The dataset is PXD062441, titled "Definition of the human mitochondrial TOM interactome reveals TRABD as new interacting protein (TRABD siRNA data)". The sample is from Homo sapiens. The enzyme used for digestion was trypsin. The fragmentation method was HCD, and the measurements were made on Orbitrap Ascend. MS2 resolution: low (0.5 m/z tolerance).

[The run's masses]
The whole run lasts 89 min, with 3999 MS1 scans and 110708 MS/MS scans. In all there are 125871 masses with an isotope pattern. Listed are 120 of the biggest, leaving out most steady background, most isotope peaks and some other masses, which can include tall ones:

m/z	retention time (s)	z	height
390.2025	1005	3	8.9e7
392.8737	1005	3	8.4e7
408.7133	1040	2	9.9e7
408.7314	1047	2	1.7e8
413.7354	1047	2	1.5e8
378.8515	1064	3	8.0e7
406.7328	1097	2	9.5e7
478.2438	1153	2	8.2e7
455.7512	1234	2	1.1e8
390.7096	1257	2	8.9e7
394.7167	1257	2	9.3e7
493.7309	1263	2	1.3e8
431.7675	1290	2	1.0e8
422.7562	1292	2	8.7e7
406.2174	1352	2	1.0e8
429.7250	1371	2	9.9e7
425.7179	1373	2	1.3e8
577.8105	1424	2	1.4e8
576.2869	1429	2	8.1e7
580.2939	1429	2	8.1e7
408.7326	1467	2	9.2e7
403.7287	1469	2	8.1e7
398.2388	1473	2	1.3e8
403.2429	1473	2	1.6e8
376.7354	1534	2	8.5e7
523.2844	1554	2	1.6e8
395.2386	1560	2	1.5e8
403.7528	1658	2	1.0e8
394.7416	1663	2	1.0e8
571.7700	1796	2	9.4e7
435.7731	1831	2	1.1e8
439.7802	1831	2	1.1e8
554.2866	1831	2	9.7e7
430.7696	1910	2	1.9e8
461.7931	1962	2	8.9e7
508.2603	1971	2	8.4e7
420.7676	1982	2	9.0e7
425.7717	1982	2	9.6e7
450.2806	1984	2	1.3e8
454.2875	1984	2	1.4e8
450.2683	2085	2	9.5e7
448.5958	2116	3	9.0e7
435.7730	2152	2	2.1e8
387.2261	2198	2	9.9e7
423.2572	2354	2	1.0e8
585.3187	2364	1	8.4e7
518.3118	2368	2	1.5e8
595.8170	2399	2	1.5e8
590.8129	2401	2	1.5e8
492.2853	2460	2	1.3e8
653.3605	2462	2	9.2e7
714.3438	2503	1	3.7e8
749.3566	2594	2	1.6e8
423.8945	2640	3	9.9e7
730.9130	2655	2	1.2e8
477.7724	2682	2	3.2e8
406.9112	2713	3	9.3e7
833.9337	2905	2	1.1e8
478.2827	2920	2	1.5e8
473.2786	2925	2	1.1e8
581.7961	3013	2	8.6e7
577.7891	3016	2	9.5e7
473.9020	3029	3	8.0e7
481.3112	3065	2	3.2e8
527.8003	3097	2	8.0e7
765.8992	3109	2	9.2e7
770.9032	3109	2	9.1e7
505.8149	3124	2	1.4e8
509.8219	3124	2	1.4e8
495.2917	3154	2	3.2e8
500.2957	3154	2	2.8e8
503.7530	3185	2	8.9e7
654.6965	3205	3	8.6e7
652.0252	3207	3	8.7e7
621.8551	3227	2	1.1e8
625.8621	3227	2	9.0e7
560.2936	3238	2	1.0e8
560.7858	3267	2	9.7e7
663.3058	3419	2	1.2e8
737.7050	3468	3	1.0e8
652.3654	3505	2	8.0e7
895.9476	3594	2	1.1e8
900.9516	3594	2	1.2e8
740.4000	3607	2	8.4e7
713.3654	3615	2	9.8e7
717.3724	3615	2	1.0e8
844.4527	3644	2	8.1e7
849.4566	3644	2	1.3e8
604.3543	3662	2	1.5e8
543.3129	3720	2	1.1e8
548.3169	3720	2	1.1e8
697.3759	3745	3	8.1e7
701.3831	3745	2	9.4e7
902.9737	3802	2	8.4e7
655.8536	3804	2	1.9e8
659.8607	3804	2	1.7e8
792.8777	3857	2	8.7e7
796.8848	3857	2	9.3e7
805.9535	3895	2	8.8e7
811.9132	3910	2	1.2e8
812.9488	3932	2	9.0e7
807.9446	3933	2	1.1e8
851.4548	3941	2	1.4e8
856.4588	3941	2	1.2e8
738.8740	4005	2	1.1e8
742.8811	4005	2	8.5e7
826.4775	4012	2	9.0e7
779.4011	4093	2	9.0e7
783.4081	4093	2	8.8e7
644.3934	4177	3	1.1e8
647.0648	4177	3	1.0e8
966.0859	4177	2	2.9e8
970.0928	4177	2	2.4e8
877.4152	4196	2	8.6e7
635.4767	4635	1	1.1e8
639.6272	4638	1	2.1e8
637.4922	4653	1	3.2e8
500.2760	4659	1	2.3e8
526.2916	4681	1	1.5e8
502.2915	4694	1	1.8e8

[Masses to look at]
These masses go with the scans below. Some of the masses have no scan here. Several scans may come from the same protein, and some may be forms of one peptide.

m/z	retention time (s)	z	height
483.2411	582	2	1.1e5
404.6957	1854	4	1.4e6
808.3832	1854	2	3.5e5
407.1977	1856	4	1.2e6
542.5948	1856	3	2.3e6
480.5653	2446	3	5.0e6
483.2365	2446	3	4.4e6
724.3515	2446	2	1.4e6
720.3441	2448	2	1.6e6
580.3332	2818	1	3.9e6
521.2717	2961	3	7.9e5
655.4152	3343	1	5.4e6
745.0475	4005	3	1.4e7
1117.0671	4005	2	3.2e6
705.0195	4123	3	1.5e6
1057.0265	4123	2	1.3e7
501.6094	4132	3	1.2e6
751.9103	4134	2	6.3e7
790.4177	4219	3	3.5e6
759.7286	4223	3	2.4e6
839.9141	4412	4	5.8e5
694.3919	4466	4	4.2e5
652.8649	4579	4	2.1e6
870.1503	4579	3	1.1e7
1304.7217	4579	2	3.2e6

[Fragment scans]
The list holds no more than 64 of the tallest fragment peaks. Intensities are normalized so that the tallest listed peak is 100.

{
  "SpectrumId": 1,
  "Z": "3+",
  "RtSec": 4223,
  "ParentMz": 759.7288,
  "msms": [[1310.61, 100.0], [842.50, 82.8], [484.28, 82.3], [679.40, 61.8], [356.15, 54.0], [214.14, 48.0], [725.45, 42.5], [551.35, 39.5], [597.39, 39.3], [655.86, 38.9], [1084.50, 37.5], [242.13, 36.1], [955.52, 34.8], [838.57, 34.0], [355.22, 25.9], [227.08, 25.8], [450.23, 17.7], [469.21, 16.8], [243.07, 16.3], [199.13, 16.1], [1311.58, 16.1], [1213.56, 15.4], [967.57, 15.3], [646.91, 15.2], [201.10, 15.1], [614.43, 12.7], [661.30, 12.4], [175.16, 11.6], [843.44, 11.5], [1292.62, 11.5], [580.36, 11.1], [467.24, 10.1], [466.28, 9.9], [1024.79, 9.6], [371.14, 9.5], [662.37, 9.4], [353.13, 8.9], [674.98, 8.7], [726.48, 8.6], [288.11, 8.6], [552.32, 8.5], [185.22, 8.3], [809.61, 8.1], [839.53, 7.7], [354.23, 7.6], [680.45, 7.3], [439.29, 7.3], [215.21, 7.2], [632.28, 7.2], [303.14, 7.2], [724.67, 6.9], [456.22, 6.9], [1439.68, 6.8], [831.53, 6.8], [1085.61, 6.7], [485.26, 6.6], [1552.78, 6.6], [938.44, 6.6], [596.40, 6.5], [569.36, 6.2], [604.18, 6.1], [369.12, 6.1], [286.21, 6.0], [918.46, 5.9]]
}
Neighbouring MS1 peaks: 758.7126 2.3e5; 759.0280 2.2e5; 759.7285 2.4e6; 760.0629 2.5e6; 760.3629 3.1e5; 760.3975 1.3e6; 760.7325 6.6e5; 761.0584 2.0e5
What it could be:
1. (cam)-ALLELQLEPEELYQTFQR [75%]
From: Elongation factor 2 (EEF2, P13639), if the peptide is right
Annotation: 175.16 y1; 214.14 a2; 242.13 b2; 286.21 y2-NH3; 303.14 y2; 355.22 b3; 450.23 y3; 456.22 a4; 466.28 b4-H2O; 467.24 b4-NH3; 484.28 b4; 485.26 b4 13C; 551.35 y4; 552.32 y4 13C; 569.36 a5; 580.36 b5-NH3; 597.39 b5 or b10++; 646.91 y10-H2O++; 655.86 y10++; 661.30 y5-H2O; 679.40 y5; 680.45 y5 13C; 725.45 b6; 726.48 b6 13C; 838.57 b7; 839.53 b7 13C; 842.50 y6; 843.44 y6 13C; 938.44 y7-NH3; 955.52 y7; 967.57 b8; 1084.50 y8; 1085.61 y8 13C; 1213.56 y9; 1292.62 y10-H2O; 1310.61 y10; 1311.58 y10 13C; 1439.68 y11; 1552.78 y12

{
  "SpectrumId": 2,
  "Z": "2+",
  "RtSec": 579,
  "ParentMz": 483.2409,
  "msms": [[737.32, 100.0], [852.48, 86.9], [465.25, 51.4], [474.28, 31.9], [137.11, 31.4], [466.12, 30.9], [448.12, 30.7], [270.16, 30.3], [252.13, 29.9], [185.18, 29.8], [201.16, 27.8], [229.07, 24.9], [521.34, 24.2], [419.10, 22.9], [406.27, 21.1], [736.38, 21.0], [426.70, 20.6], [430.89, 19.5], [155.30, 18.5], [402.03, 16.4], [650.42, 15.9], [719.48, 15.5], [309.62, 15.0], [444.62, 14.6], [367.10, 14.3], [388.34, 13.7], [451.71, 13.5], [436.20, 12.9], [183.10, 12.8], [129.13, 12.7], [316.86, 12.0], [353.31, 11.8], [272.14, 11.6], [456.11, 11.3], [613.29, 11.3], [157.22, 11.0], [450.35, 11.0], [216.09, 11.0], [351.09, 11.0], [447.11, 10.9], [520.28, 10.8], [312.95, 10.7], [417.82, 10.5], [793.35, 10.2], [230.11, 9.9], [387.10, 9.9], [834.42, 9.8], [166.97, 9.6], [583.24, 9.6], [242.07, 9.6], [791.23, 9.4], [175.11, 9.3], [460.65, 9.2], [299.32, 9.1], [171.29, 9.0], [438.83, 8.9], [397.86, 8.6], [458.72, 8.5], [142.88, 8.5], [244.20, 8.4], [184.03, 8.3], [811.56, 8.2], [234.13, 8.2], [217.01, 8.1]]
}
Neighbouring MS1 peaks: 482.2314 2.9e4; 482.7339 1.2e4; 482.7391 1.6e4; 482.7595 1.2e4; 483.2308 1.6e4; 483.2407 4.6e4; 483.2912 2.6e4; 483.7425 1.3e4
What it could be:
1. LDSEDK(+8)DK(+8) [99%]
From: Elongation factor 2 (EEF2, P13639)
Annotation: 137.11 y1-H2O; 155.30 y1; 201.16 a2; 229.07 b2; 270.16 y2; 406.27 y3; 474.28 prec-H2O++; 521.34 y4; 650.42 y5; 737.32 y6; 793.35 b7-H2O; 811.56 b7; 852.48 y7

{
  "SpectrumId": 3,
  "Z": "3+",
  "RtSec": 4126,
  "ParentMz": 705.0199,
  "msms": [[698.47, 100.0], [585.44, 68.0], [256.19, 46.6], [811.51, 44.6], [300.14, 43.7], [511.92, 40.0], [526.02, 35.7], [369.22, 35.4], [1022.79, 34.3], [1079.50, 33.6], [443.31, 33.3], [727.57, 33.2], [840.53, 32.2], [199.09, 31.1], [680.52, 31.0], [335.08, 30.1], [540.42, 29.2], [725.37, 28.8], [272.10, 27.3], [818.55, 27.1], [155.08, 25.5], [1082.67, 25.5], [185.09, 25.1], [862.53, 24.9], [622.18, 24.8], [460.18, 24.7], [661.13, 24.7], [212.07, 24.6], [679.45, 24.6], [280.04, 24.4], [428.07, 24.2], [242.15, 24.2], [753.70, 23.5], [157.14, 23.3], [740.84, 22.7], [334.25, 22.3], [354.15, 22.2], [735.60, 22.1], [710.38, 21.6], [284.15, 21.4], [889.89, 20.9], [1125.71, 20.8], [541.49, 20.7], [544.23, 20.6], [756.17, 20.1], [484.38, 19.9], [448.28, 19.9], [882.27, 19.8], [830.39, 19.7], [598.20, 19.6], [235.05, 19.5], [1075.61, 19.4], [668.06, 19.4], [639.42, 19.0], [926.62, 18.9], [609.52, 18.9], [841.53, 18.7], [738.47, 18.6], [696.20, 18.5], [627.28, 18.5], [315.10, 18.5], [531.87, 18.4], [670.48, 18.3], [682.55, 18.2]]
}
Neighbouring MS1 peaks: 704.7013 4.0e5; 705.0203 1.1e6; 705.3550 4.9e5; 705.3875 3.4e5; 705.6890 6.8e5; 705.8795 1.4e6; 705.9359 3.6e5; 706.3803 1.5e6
What it could be:
1. IWC(cam)FGPDGTGPNILTDITK(+8) [99%]
From: Elongation factor 2 (EEF2, P13639)
Annotation: 155.08 y1; 256.19 y2; 272.10 a2; 300.14 b2; 369.22 y3; 460.18 b3; 484.38 y4; 511.92 y9++; 540.42 y10++; 585.44 y5; 668.06 y13-H2O++; 698.47 y6; 725.37 y14++; 811.51 y7; 818.55 y16-H2O++; 1022.79 y9; 1079.50 y10

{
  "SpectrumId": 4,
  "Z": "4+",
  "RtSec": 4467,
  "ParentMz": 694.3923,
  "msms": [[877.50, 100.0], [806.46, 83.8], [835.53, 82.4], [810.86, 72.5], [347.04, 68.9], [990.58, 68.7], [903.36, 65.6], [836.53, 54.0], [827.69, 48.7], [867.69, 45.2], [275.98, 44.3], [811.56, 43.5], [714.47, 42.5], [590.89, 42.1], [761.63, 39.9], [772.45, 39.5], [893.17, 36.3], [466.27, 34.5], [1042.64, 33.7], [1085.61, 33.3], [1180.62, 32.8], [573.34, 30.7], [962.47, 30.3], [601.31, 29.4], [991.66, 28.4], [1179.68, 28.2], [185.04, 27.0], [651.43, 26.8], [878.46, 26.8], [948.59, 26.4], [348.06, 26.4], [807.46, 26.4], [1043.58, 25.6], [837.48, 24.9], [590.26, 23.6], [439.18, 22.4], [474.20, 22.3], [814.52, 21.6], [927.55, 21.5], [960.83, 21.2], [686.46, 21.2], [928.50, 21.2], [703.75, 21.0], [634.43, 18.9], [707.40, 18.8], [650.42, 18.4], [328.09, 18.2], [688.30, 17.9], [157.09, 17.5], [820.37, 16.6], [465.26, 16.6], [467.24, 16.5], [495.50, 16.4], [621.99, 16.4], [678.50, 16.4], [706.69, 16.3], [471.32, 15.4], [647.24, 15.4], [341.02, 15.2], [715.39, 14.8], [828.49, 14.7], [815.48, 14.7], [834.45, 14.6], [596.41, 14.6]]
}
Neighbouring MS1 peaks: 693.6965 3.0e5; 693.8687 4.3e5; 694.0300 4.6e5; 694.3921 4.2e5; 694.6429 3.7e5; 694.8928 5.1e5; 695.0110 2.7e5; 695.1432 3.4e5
What it could be:
1. R(+10)WLPAGDALLQMITIHLPSPVTAQK(+8) [99%]
From: Elongation factor 2 (EEF2, P13639)
Annotation: 439.18 b8++; 466.27 b3; 634.43 b5; 650.42 y12++; 651.43 y6; 707.40 y13++; 714.47 y20+++; 772.45 y14++; 806.46 b7; 807.46 b7 13C; 835.53 y8; 877.50 b8; 878.46 b8 13C; 893.17 y16++; 948.59 y9; 990.58 b9; 991.66 b9 13C; 1042.64 y19++; 1085.61 y10

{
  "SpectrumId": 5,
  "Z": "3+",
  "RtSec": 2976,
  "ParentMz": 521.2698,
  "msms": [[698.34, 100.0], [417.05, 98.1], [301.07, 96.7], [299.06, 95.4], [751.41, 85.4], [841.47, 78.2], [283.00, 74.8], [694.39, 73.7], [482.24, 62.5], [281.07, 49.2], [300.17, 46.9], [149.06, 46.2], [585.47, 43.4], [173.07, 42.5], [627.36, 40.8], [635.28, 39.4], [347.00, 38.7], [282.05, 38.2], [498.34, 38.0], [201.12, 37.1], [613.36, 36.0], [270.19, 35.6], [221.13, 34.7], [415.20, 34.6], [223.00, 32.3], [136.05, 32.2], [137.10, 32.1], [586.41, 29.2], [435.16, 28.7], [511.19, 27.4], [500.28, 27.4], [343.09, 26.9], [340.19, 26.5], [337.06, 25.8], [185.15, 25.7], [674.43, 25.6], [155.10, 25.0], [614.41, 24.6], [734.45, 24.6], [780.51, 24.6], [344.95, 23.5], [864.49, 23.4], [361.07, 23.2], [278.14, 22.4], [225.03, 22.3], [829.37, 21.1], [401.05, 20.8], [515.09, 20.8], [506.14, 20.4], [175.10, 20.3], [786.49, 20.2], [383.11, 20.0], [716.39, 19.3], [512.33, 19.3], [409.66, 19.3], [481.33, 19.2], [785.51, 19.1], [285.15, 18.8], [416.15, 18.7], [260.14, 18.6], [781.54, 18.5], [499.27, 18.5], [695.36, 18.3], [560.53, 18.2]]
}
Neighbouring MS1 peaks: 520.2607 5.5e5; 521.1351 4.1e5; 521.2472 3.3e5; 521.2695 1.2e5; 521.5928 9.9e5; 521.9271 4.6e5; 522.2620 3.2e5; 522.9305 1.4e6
What it could be:
1. AR(+10)PFPDGLAEDIDK(+8) [99%]
From: Elongation factor 2 (EEF2, P13639)
Annotation: 155.10 y1; 270.19 y2; 482.24 b4; 498.34 y4; 627.36 y5; 694.39 b6; 695.36 b6 13C; 698.34 y6; 751.41 b7; 864.49 b8

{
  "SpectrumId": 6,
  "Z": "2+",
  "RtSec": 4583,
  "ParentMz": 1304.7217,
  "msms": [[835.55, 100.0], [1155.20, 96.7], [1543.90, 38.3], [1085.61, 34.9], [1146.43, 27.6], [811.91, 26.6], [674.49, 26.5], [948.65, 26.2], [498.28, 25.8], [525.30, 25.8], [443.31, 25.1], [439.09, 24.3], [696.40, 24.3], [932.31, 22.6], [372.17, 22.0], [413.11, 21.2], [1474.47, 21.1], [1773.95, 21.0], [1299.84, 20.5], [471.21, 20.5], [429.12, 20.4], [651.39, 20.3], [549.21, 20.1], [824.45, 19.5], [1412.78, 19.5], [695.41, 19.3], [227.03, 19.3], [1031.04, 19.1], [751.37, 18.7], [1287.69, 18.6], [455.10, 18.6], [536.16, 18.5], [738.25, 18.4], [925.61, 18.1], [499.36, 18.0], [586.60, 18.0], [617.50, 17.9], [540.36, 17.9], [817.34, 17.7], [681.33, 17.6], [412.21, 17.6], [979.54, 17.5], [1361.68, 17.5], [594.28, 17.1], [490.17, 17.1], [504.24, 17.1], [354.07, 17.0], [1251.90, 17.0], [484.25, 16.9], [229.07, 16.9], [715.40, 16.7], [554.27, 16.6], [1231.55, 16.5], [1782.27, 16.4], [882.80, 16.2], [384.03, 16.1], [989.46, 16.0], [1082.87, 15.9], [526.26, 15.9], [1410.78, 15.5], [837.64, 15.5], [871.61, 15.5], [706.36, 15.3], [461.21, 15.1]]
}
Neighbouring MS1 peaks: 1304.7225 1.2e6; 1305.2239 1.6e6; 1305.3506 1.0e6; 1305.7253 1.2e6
Compared with scan 4, this peptide measures about 166.11 Da lighter. Recurring here: that scan's y6, y8, y9 and y10. Moved by the same mass: that scan's b9 to 824.45 (b8 here).
What it could be:
1. WLPAGDALLQMITIHLPSPVTAQK(+8) [99%]
From: Elongation factor 2 (EEF2, P13639)
Annotation: 525.30 b5; 554.27 y5; 651.39 y6; 824.45 b8; 835.55 y8; 948.65 y9; 979.54 b18++; 1085.61 y10; 1155.20 y22++; 1299.84 y12; 1410.78 b13; 1412.78 y13; 1543.90 y14; 1773.95 b16

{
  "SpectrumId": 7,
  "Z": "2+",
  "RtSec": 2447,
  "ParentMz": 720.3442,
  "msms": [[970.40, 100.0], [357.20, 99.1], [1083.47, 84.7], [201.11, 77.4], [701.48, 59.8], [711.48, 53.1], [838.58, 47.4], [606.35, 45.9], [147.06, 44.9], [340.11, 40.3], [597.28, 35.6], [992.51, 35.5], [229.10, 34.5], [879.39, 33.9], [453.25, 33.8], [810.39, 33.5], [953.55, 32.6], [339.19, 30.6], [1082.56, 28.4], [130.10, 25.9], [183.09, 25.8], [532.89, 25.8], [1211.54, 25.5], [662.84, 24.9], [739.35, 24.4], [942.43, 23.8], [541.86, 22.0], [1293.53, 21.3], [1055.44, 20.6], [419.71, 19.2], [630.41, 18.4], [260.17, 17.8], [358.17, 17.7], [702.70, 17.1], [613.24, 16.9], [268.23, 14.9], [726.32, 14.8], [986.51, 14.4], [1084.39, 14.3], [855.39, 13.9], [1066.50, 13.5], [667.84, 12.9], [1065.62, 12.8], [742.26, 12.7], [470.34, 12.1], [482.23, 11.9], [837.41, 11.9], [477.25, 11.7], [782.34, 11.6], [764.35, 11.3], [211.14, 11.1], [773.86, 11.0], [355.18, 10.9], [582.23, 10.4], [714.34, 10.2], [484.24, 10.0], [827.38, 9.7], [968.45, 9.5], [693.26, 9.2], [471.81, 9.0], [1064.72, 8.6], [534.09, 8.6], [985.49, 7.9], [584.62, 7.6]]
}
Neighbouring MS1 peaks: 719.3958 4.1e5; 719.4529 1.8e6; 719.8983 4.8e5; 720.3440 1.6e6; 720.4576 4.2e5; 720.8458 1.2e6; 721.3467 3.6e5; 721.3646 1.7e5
What it could be:
1. DLEEDHAC(cam)IPIK [99%]
From: Elongation factor 2 (EEF2, P13639)
Annotation: 130.10 y1-NH3; 147.06 y1; 201.11 a2; 211.14 b2-H2O; 229.10 b2; 260.17 y2; 339.19 y3-H2O; 340.11 b3-H2O; 357.20 y3; 358.17 b3; 419.71 y7++; 470.34 y4; 477.25 y8++; 541.86 y9++; 606.35 y10++; 630.41 y5; 662.84 y11++; 701.48 y6; 711.48 prec-H2O++; 739.35 b6; 782.34 a7; 810.39 b7; 838.58 y7; 942.43 a8; 953.55 y8; 970.40 b8; 1055.44 a9; 1082.56 y9; 1083.47 b9; 1084.39 b9 13C; 1211.54 y10; 1293.53 b11

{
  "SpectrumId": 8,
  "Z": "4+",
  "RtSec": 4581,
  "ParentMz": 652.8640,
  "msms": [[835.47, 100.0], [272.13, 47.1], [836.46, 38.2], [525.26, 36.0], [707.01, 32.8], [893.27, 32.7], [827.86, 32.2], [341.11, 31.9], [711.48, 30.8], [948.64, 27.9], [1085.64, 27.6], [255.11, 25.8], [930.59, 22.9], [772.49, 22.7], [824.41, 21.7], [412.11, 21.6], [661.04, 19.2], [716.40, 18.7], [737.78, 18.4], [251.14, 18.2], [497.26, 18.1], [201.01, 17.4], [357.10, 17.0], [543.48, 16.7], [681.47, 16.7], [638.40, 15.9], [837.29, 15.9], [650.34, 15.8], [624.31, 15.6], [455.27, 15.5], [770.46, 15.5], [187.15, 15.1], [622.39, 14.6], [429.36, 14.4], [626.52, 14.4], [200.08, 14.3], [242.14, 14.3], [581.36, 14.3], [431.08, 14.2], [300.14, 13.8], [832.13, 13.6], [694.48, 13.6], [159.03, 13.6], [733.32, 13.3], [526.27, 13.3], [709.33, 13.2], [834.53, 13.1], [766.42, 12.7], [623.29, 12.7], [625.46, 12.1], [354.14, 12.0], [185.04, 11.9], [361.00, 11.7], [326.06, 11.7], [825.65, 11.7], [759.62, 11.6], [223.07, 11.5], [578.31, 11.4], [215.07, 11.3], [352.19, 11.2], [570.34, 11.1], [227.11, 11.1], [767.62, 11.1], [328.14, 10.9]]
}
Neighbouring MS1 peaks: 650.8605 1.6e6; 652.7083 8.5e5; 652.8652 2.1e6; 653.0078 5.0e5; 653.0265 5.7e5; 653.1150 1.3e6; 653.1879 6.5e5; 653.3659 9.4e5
The same neutral mass as scan 6, in a different charge state and at about the same time. Shared peaks include scan 6's b5, b8, y8, y9 and y10.
What it could be:
1. WLPAGDALLQMITIHLPSPVTAQK(+8) [99%]
From: Elongation factor 2 (EEF2, P13639)
Annotation: 272.13 a2; 300.14 b2; 354.14 y3; 455.27 y4; 497.26 a5; 525.26 b5; 526.27 b5 13C; 543.48 y10++; 650.34 y12++; 707.01 y13++; 711.48 b7; 772.49 y14++; 824.41 b8; 835.47 y8; 893.27 y16++; 930.59 y9-H2O; 948.64 y9; 1085.64 y10

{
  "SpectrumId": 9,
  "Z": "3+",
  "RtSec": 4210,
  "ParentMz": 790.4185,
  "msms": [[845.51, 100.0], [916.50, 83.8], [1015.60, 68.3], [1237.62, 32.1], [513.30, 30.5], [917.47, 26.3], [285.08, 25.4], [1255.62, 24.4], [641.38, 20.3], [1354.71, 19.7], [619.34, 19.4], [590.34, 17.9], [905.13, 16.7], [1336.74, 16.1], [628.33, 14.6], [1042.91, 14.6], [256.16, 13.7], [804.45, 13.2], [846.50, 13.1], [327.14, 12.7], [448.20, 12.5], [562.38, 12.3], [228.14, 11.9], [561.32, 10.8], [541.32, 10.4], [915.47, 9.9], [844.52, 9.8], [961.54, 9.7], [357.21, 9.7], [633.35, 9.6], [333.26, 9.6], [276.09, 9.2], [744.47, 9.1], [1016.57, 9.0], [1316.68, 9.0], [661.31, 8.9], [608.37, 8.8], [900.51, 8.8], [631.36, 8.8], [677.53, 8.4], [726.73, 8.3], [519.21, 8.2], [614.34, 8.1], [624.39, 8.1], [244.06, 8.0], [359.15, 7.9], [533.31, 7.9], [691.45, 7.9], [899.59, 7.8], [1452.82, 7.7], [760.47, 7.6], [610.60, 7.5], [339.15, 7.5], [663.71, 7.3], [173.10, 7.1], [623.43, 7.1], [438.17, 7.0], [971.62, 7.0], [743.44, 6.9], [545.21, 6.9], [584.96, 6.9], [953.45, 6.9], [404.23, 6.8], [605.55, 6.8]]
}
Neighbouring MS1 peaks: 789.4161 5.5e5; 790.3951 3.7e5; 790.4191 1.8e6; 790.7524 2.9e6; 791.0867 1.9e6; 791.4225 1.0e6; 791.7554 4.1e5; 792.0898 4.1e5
What it could be:
1. GVQYLNEIK(+8)DSVVAGFQWATK(+8) [99%]
From: Elongation factor 2 (EEF2, P13639)
Annotation: 256.16 y2; 285.08 b3; 327.14 y3; 448.20 b4; 513.30 y4; 533.31 a5; 561.32 b5; 584.96 b10++; 619.34 b11-H2O++; 623.43 y5-H2O; 624.39 y5-NH3; 628.33 b11++; 641.38 y5; 804.45 b7; 845.51 y7; 846.50 y7 13C; 900.51 b8-NH3; 905.13 y16++; 916.50 y8; 961.54 y17++; 1015.60 y9; 1016.57 y9 13C; 1042.91 y18++; 1237.62 b11-H2O; 1255.62 b11; 1316.68 y12; 1336.74 b12-H2O; 1354.71 b12; 1452.82 y13

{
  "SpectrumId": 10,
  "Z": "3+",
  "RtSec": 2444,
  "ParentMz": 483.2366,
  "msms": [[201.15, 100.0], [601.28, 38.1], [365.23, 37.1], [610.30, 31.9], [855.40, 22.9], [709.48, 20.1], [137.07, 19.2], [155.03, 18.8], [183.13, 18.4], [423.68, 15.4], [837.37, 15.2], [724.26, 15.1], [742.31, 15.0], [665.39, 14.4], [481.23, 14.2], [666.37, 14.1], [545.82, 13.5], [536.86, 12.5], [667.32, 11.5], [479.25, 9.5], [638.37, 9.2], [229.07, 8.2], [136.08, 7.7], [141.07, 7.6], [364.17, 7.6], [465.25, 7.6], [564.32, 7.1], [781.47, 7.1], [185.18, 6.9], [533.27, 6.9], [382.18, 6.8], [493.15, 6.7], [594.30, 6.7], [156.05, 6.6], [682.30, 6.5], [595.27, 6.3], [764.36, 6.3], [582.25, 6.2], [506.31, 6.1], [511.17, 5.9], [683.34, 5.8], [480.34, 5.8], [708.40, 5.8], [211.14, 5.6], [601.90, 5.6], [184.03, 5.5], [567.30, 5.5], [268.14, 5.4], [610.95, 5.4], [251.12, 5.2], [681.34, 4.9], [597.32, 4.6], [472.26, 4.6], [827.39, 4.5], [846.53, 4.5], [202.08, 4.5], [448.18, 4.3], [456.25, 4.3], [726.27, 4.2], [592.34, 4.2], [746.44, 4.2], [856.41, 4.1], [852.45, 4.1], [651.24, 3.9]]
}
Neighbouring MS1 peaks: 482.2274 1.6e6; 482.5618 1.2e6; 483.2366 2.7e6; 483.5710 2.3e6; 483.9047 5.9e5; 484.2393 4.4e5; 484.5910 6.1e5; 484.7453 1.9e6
Relative to scan 7, this peptide measures about 8.01 Da heavier. Shared peaks include scan 7's b2. Shifted by that mass: that scan's y1 to 155.03, y2 to 268.14, y3 to 365.23, y5 to 638.37, y6 to 709.48.
What it could be:
1. DLEEDHAC(cam)IPIK(+8) [99%]
From: Elongation factor 2 (EEF2, P13639)
Annotation: 137.07 y1-H2O; 155.03 y1; 183.13 y3++; 201.15 a2; 229.07 b2; 251.12 y2-NH3; 268.14 y2; 365.23 y3; 423.68 y7++; 481.23 y8++; 536.86 y9-H2O++; 545.82 y9++; 601.28 y10-H2O++; 610.30 y10++; 638.37 y5; 709.48 y6; 846.53 y7

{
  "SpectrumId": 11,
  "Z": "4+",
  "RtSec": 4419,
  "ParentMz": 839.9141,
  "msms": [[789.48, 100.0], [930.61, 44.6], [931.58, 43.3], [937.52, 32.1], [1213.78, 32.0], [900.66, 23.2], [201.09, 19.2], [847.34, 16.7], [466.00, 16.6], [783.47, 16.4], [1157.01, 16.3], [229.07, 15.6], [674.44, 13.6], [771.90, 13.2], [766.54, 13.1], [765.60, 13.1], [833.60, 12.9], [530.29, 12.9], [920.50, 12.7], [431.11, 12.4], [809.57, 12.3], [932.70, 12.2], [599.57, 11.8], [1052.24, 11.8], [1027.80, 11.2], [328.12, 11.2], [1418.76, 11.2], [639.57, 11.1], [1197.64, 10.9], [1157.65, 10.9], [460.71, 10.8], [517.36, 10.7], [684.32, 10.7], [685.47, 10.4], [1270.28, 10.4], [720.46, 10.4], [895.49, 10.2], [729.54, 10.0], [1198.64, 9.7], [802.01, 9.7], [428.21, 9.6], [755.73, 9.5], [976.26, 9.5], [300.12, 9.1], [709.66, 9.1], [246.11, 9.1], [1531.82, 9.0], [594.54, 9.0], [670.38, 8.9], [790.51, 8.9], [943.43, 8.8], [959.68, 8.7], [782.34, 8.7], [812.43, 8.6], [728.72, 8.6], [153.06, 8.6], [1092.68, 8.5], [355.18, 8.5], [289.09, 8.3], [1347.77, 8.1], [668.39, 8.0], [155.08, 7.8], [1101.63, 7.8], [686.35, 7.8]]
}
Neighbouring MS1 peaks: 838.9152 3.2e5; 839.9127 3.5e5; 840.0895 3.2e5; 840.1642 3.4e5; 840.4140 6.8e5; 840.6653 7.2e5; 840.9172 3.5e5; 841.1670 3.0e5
What it could be:
1. SDPMVQC(cam)IIEESGEHIIAGAGELHLEIC(cam)LK(+8) [99%]
From: Elongation factor 2 (EEF2, P13639)
Annotation: 155.08 y1; 300.12 b3; 428.21 y3; 431.11 b4; 517.36 y8++; 530.29 b5; 670.38 y5; 674.44 y12++; 771.90 y21+++; 783.47 y6; 809.57 y22+++; 900.66 y24+++; 920.50 y7; 937.52 y25-H2O+++ or y25-NH3+++; 943.43 y25+++; 1052.24 y28+++; 1092.68 y20++; 1157.01 y21++; 1213.78 y22++; 1270.28 y23++; 1347.77 y12; 1418.76 y13; 1531.82 y14

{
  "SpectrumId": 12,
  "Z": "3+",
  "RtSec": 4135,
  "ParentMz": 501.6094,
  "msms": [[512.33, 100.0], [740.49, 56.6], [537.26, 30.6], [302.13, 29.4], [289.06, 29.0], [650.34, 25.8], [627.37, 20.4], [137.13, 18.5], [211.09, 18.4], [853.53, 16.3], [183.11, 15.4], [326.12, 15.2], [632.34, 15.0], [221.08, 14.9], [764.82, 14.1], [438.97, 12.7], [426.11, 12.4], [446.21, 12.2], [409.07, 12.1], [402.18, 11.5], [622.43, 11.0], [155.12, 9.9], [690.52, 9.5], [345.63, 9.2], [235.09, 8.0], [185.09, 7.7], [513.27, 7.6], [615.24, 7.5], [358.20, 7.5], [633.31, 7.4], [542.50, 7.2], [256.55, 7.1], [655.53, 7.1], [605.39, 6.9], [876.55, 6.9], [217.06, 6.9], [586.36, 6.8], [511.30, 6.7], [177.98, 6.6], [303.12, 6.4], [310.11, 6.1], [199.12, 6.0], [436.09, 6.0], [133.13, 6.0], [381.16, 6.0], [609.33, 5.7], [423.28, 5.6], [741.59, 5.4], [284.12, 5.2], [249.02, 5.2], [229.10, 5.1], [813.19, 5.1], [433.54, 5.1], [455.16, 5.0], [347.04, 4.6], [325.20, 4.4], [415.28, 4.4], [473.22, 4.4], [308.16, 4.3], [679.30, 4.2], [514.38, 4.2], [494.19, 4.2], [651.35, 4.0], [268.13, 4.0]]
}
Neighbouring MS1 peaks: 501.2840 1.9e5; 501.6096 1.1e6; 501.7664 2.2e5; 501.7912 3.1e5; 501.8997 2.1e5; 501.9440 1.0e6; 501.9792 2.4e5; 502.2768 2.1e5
What it could be:
1. TFC(cam)QLILDPIFK(+8) [99%]
From: Elongation factor 2 (EEF2, P13639)
Annotation: 137.13 y1-H2O; 155.12 y1; 221.08 a2; 302.13 y2; 381.16 a3; 409.07 b3; 415.28 y3; 438.97 b7++; 512.33 y4; 513.27 y4 13C; 537.26 b4; 609.33 y5-H2O; 627.37 y5; 632.34 b5-H2O; 650.34 b5; 651.35 b5 13C; 740.49 y6; 741.59 y6 13C; 853.53 y7; 876.55 b7

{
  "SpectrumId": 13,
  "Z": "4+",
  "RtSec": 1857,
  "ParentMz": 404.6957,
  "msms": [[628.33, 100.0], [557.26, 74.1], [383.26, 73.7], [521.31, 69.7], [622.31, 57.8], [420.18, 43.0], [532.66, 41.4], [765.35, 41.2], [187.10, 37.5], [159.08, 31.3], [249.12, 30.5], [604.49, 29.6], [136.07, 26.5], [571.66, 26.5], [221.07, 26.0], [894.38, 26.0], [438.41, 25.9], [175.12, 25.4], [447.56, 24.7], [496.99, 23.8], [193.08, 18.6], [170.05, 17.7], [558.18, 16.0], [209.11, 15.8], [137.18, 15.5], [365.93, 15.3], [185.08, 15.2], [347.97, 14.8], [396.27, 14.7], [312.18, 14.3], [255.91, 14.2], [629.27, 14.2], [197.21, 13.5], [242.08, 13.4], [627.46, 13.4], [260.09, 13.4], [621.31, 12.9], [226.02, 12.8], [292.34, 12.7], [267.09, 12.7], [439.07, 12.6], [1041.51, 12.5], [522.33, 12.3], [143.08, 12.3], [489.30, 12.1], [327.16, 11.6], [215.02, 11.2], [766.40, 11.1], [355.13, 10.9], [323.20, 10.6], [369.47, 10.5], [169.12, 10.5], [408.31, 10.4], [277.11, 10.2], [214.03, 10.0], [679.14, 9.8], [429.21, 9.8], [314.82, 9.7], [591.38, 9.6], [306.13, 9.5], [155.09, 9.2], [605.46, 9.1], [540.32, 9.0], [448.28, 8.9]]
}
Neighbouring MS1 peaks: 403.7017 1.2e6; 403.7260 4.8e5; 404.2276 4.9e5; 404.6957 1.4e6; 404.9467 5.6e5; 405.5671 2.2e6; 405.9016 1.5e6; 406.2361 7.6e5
What it could be:
1. TGTITTFEHAHNMR [99%]
From: Elongation factor 2 (EEF2, P13639)
Annotation: 159.08 b2; 175.12 y1; 187.10 b4++; 242.08 b3-H2O; 260.09 b3; 306.13 y2; 314.82 y5++; 383.26 y6++; 420.18 y3; 521.31 y8++; 557.26 y4; 558.18 y4 13C; 571.66 y9++; 622.31 y10++; 628.33 y5; 629.27 y5 13C; 679.14 y11++; 765.35 y6; 766.40 y6 13C; 894.38 y7; 1041.51 y8

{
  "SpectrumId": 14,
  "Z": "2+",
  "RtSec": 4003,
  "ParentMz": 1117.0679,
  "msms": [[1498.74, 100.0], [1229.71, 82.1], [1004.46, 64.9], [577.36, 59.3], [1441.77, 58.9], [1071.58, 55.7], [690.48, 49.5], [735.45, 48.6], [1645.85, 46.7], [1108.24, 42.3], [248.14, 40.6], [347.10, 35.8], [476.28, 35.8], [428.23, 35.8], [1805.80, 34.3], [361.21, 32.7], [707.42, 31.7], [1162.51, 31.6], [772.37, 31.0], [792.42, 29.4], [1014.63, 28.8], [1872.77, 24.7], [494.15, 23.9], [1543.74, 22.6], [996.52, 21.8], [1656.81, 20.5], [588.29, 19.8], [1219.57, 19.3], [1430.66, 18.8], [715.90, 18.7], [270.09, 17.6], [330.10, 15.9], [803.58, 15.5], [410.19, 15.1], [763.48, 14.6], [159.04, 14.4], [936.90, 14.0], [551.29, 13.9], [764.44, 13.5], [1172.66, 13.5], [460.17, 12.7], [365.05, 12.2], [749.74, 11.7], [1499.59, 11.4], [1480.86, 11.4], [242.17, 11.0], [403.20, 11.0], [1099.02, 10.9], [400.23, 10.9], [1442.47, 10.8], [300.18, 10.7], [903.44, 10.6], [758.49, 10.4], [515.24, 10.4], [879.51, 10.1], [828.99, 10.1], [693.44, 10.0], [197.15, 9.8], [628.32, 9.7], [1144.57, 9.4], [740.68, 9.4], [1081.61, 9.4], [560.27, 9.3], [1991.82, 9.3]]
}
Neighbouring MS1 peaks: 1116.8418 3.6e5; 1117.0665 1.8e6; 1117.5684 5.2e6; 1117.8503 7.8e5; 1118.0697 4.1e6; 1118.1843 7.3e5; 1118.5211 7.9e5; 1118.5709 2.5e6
What it could be:
1. KIWC(cam)FGPDGTGPNILTDITK [99%]
From: Elongation factor 2 (EEF2, P13639)
Annotation: 159.04 immonium W; 242.17 b2; 248.14 y2; 361.21 y3; 400.23 a3; 410.19 b3-H2O; 428.23 b3; 476.28 y4; 560.27 a4 or y5-NH3; 577.36 y5; 588.29 b4; 690.48 y6; 707.42 a5; 715.90 b13++; 735.45 b5; 772.37 b14++; 792.42 b6; 803.58 y7; 828.99 b15++; 879.51 b16++; 903.44 y17++; 996.52 y18++ or y9-H2O; 1004.46 b8; 1014.63 y9; 1071.58 y10; 1108.24 prec-H2O++; 1144.57 b10-H2O; 1162.51 b10; 1172.66 y11; 1219.57 b11; 1229.71 y12; 1430.66 b13; 1441.77 y14; 1480.86 y15-H2O; 1498.74 y15; 1499.59 y15 13C; 1543.74 b14; 1645.85 y16; 1656.81 b15; 1805.80 y17; 1872.77 b17; 1991.82 y18

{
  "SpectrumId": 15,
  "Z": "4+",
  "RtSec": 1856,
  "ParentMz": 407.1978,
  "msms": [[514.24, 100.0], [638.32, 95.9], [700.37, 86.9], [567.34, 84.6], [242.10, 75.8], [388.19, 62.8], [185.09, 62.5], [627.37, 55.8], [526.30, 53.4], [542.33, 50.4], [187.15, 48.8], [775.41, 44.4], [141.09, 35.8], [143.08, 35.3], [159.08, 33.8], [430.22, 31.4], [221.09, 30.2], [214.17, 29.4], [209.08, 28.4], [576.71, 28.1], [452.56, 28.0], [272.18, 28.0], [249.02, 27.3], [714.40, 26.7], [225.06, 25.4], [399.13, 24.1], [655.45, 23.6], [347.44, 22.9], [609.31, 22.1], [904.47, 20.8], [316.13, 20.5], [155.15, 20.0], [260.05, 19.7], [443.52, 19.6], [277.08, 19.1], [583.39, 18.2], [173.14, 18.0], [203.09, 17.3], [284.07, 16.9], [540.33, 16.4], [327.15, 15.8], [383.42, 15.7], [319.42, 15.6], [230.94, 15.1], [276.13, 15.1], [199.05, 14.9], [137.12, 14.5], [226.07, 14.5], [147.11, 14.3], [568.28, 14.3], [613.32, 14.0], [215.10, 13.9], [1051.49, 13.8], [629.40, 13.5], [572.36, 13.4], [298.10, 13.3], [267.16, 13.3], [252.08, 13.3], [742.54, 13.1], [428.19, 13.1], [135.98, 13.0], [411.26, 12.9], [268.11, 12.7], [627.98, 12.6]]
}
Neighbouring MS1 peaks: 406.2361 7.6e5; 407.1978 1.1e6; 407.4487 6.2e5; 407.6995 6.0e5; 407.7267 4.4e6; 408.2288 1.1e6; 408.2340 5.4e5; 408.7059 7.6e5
Against scan 13, the neutral mass is about 10.01 Da heavier. The peaks in common include that scan's b2 and b3. Moved by the same mass: that scan's y1 to 185.09, y2 to 316.13, y3 to 430.22, y4 to 567.34, y5 to 638.32.
What it could be:
1. TGTITTFEHAHNMR(+10) [99%]
From: Elongation factor 2 (EEF2, P13639)
Annotation: 141.09 b2-H2O; 159.08 b2; 185.09 y1; 242.10 b3-H2O; 260.05 b3; 316.13 y2; 388.19 y6++; 430.22 y3; 526.30 y8++; 567.34 y4; 568.28 y4 13C; 576.71 y9++; 627.37 y10++; 638.32 y5; 775.41 y6; 904.47 y7; 1051.49 y8

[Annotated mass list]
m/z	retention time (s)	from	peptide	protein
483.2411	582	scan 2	LDSEDK(+8)DK(+8)	EEF2
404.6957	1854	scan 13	TGTITTFEHAHNMR	EEF2
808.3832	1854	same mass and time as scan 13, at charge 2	TGTITTFEHAHNMR	EEF2
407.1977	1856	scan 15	TGTITTFEHAHNMR(+10)	EEF2
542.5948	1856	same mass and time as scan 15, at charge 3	TGTITTFEHAHNMR(+10)	EEF2
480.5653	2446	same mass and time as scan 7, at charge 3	DLEEDHAC(cam)IPIK	EEF2
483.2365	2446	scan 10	DLEEDHAC(cam)IPIK(+8)	EEF2
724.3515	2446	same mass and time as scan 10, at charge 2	DLEEDHAC(cam)IPIK(+8)	EEF2
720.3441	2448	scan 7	DLEEDHAC(cam)IPIK	EEF2
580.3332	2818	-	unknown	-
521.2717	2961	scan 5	AR(+10)PFPDGLAEDIDK(+8)	EEF2
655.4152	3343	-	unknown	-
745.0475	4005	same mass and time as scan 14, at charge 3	KIWC(cam)FGPDGTGPNILTDITK	EEF2
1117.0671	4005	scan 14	KIWC(cam)FGPDGTGPNILTDITK	EEF2
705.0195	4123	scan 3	IWC(cam)FGPDGTGPNILTDITK(+8)	EEF2
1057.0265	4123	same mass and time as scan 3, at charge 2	IWC(cam)FGPDGTGPNILTDITK(+8)	EEF2
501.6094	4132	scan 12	TFC(cam)QLILDPIFK(+8)	EEF2
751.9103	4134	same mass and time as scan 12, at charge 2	TFC(cam)QLILDPIFK(+8)	EEF2
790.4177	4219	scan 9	GVQYLNEIK(+8)DSVVAGFQWATK(+8)	EEF2
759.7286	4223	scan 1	(cam)-ALLELQLEPEELYQTFQR (uncertain)	EEF2, if the peptide is right
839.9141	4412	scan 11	SDPMVQC(cam)IIEESGEHIIAGAGELHLEIC(cam)LK(+8)	EEF2
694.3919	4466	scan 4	R(+10)WLPAGDALLQMITIHLPSPVTAQK(+8)	EEF2
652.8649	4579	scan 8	WLPAGDALLQMITIHLPSPVTAQK(+8)	EEF2
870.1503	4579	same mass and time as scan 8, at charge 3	WLPAGDALLQMITIHLPSPVTAQK(+8)	EEF2
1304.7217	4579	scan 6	WLPAGDALLQMITIHLPSPVTAQK(+8)	EEF2

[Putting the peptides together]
- Scans 2, 3, 4, 5, 6, 7, 8, 9, 10, 11, 12, 13, 14 and 15: 11 peptides of Elongation factor 2 (EEF2, P13639). These scans cover residues 288-299, 323-330, 342-366, 482-495, 530-571, 606-619 and 648-688 of its 858 residues. Scan 1 may belong here too.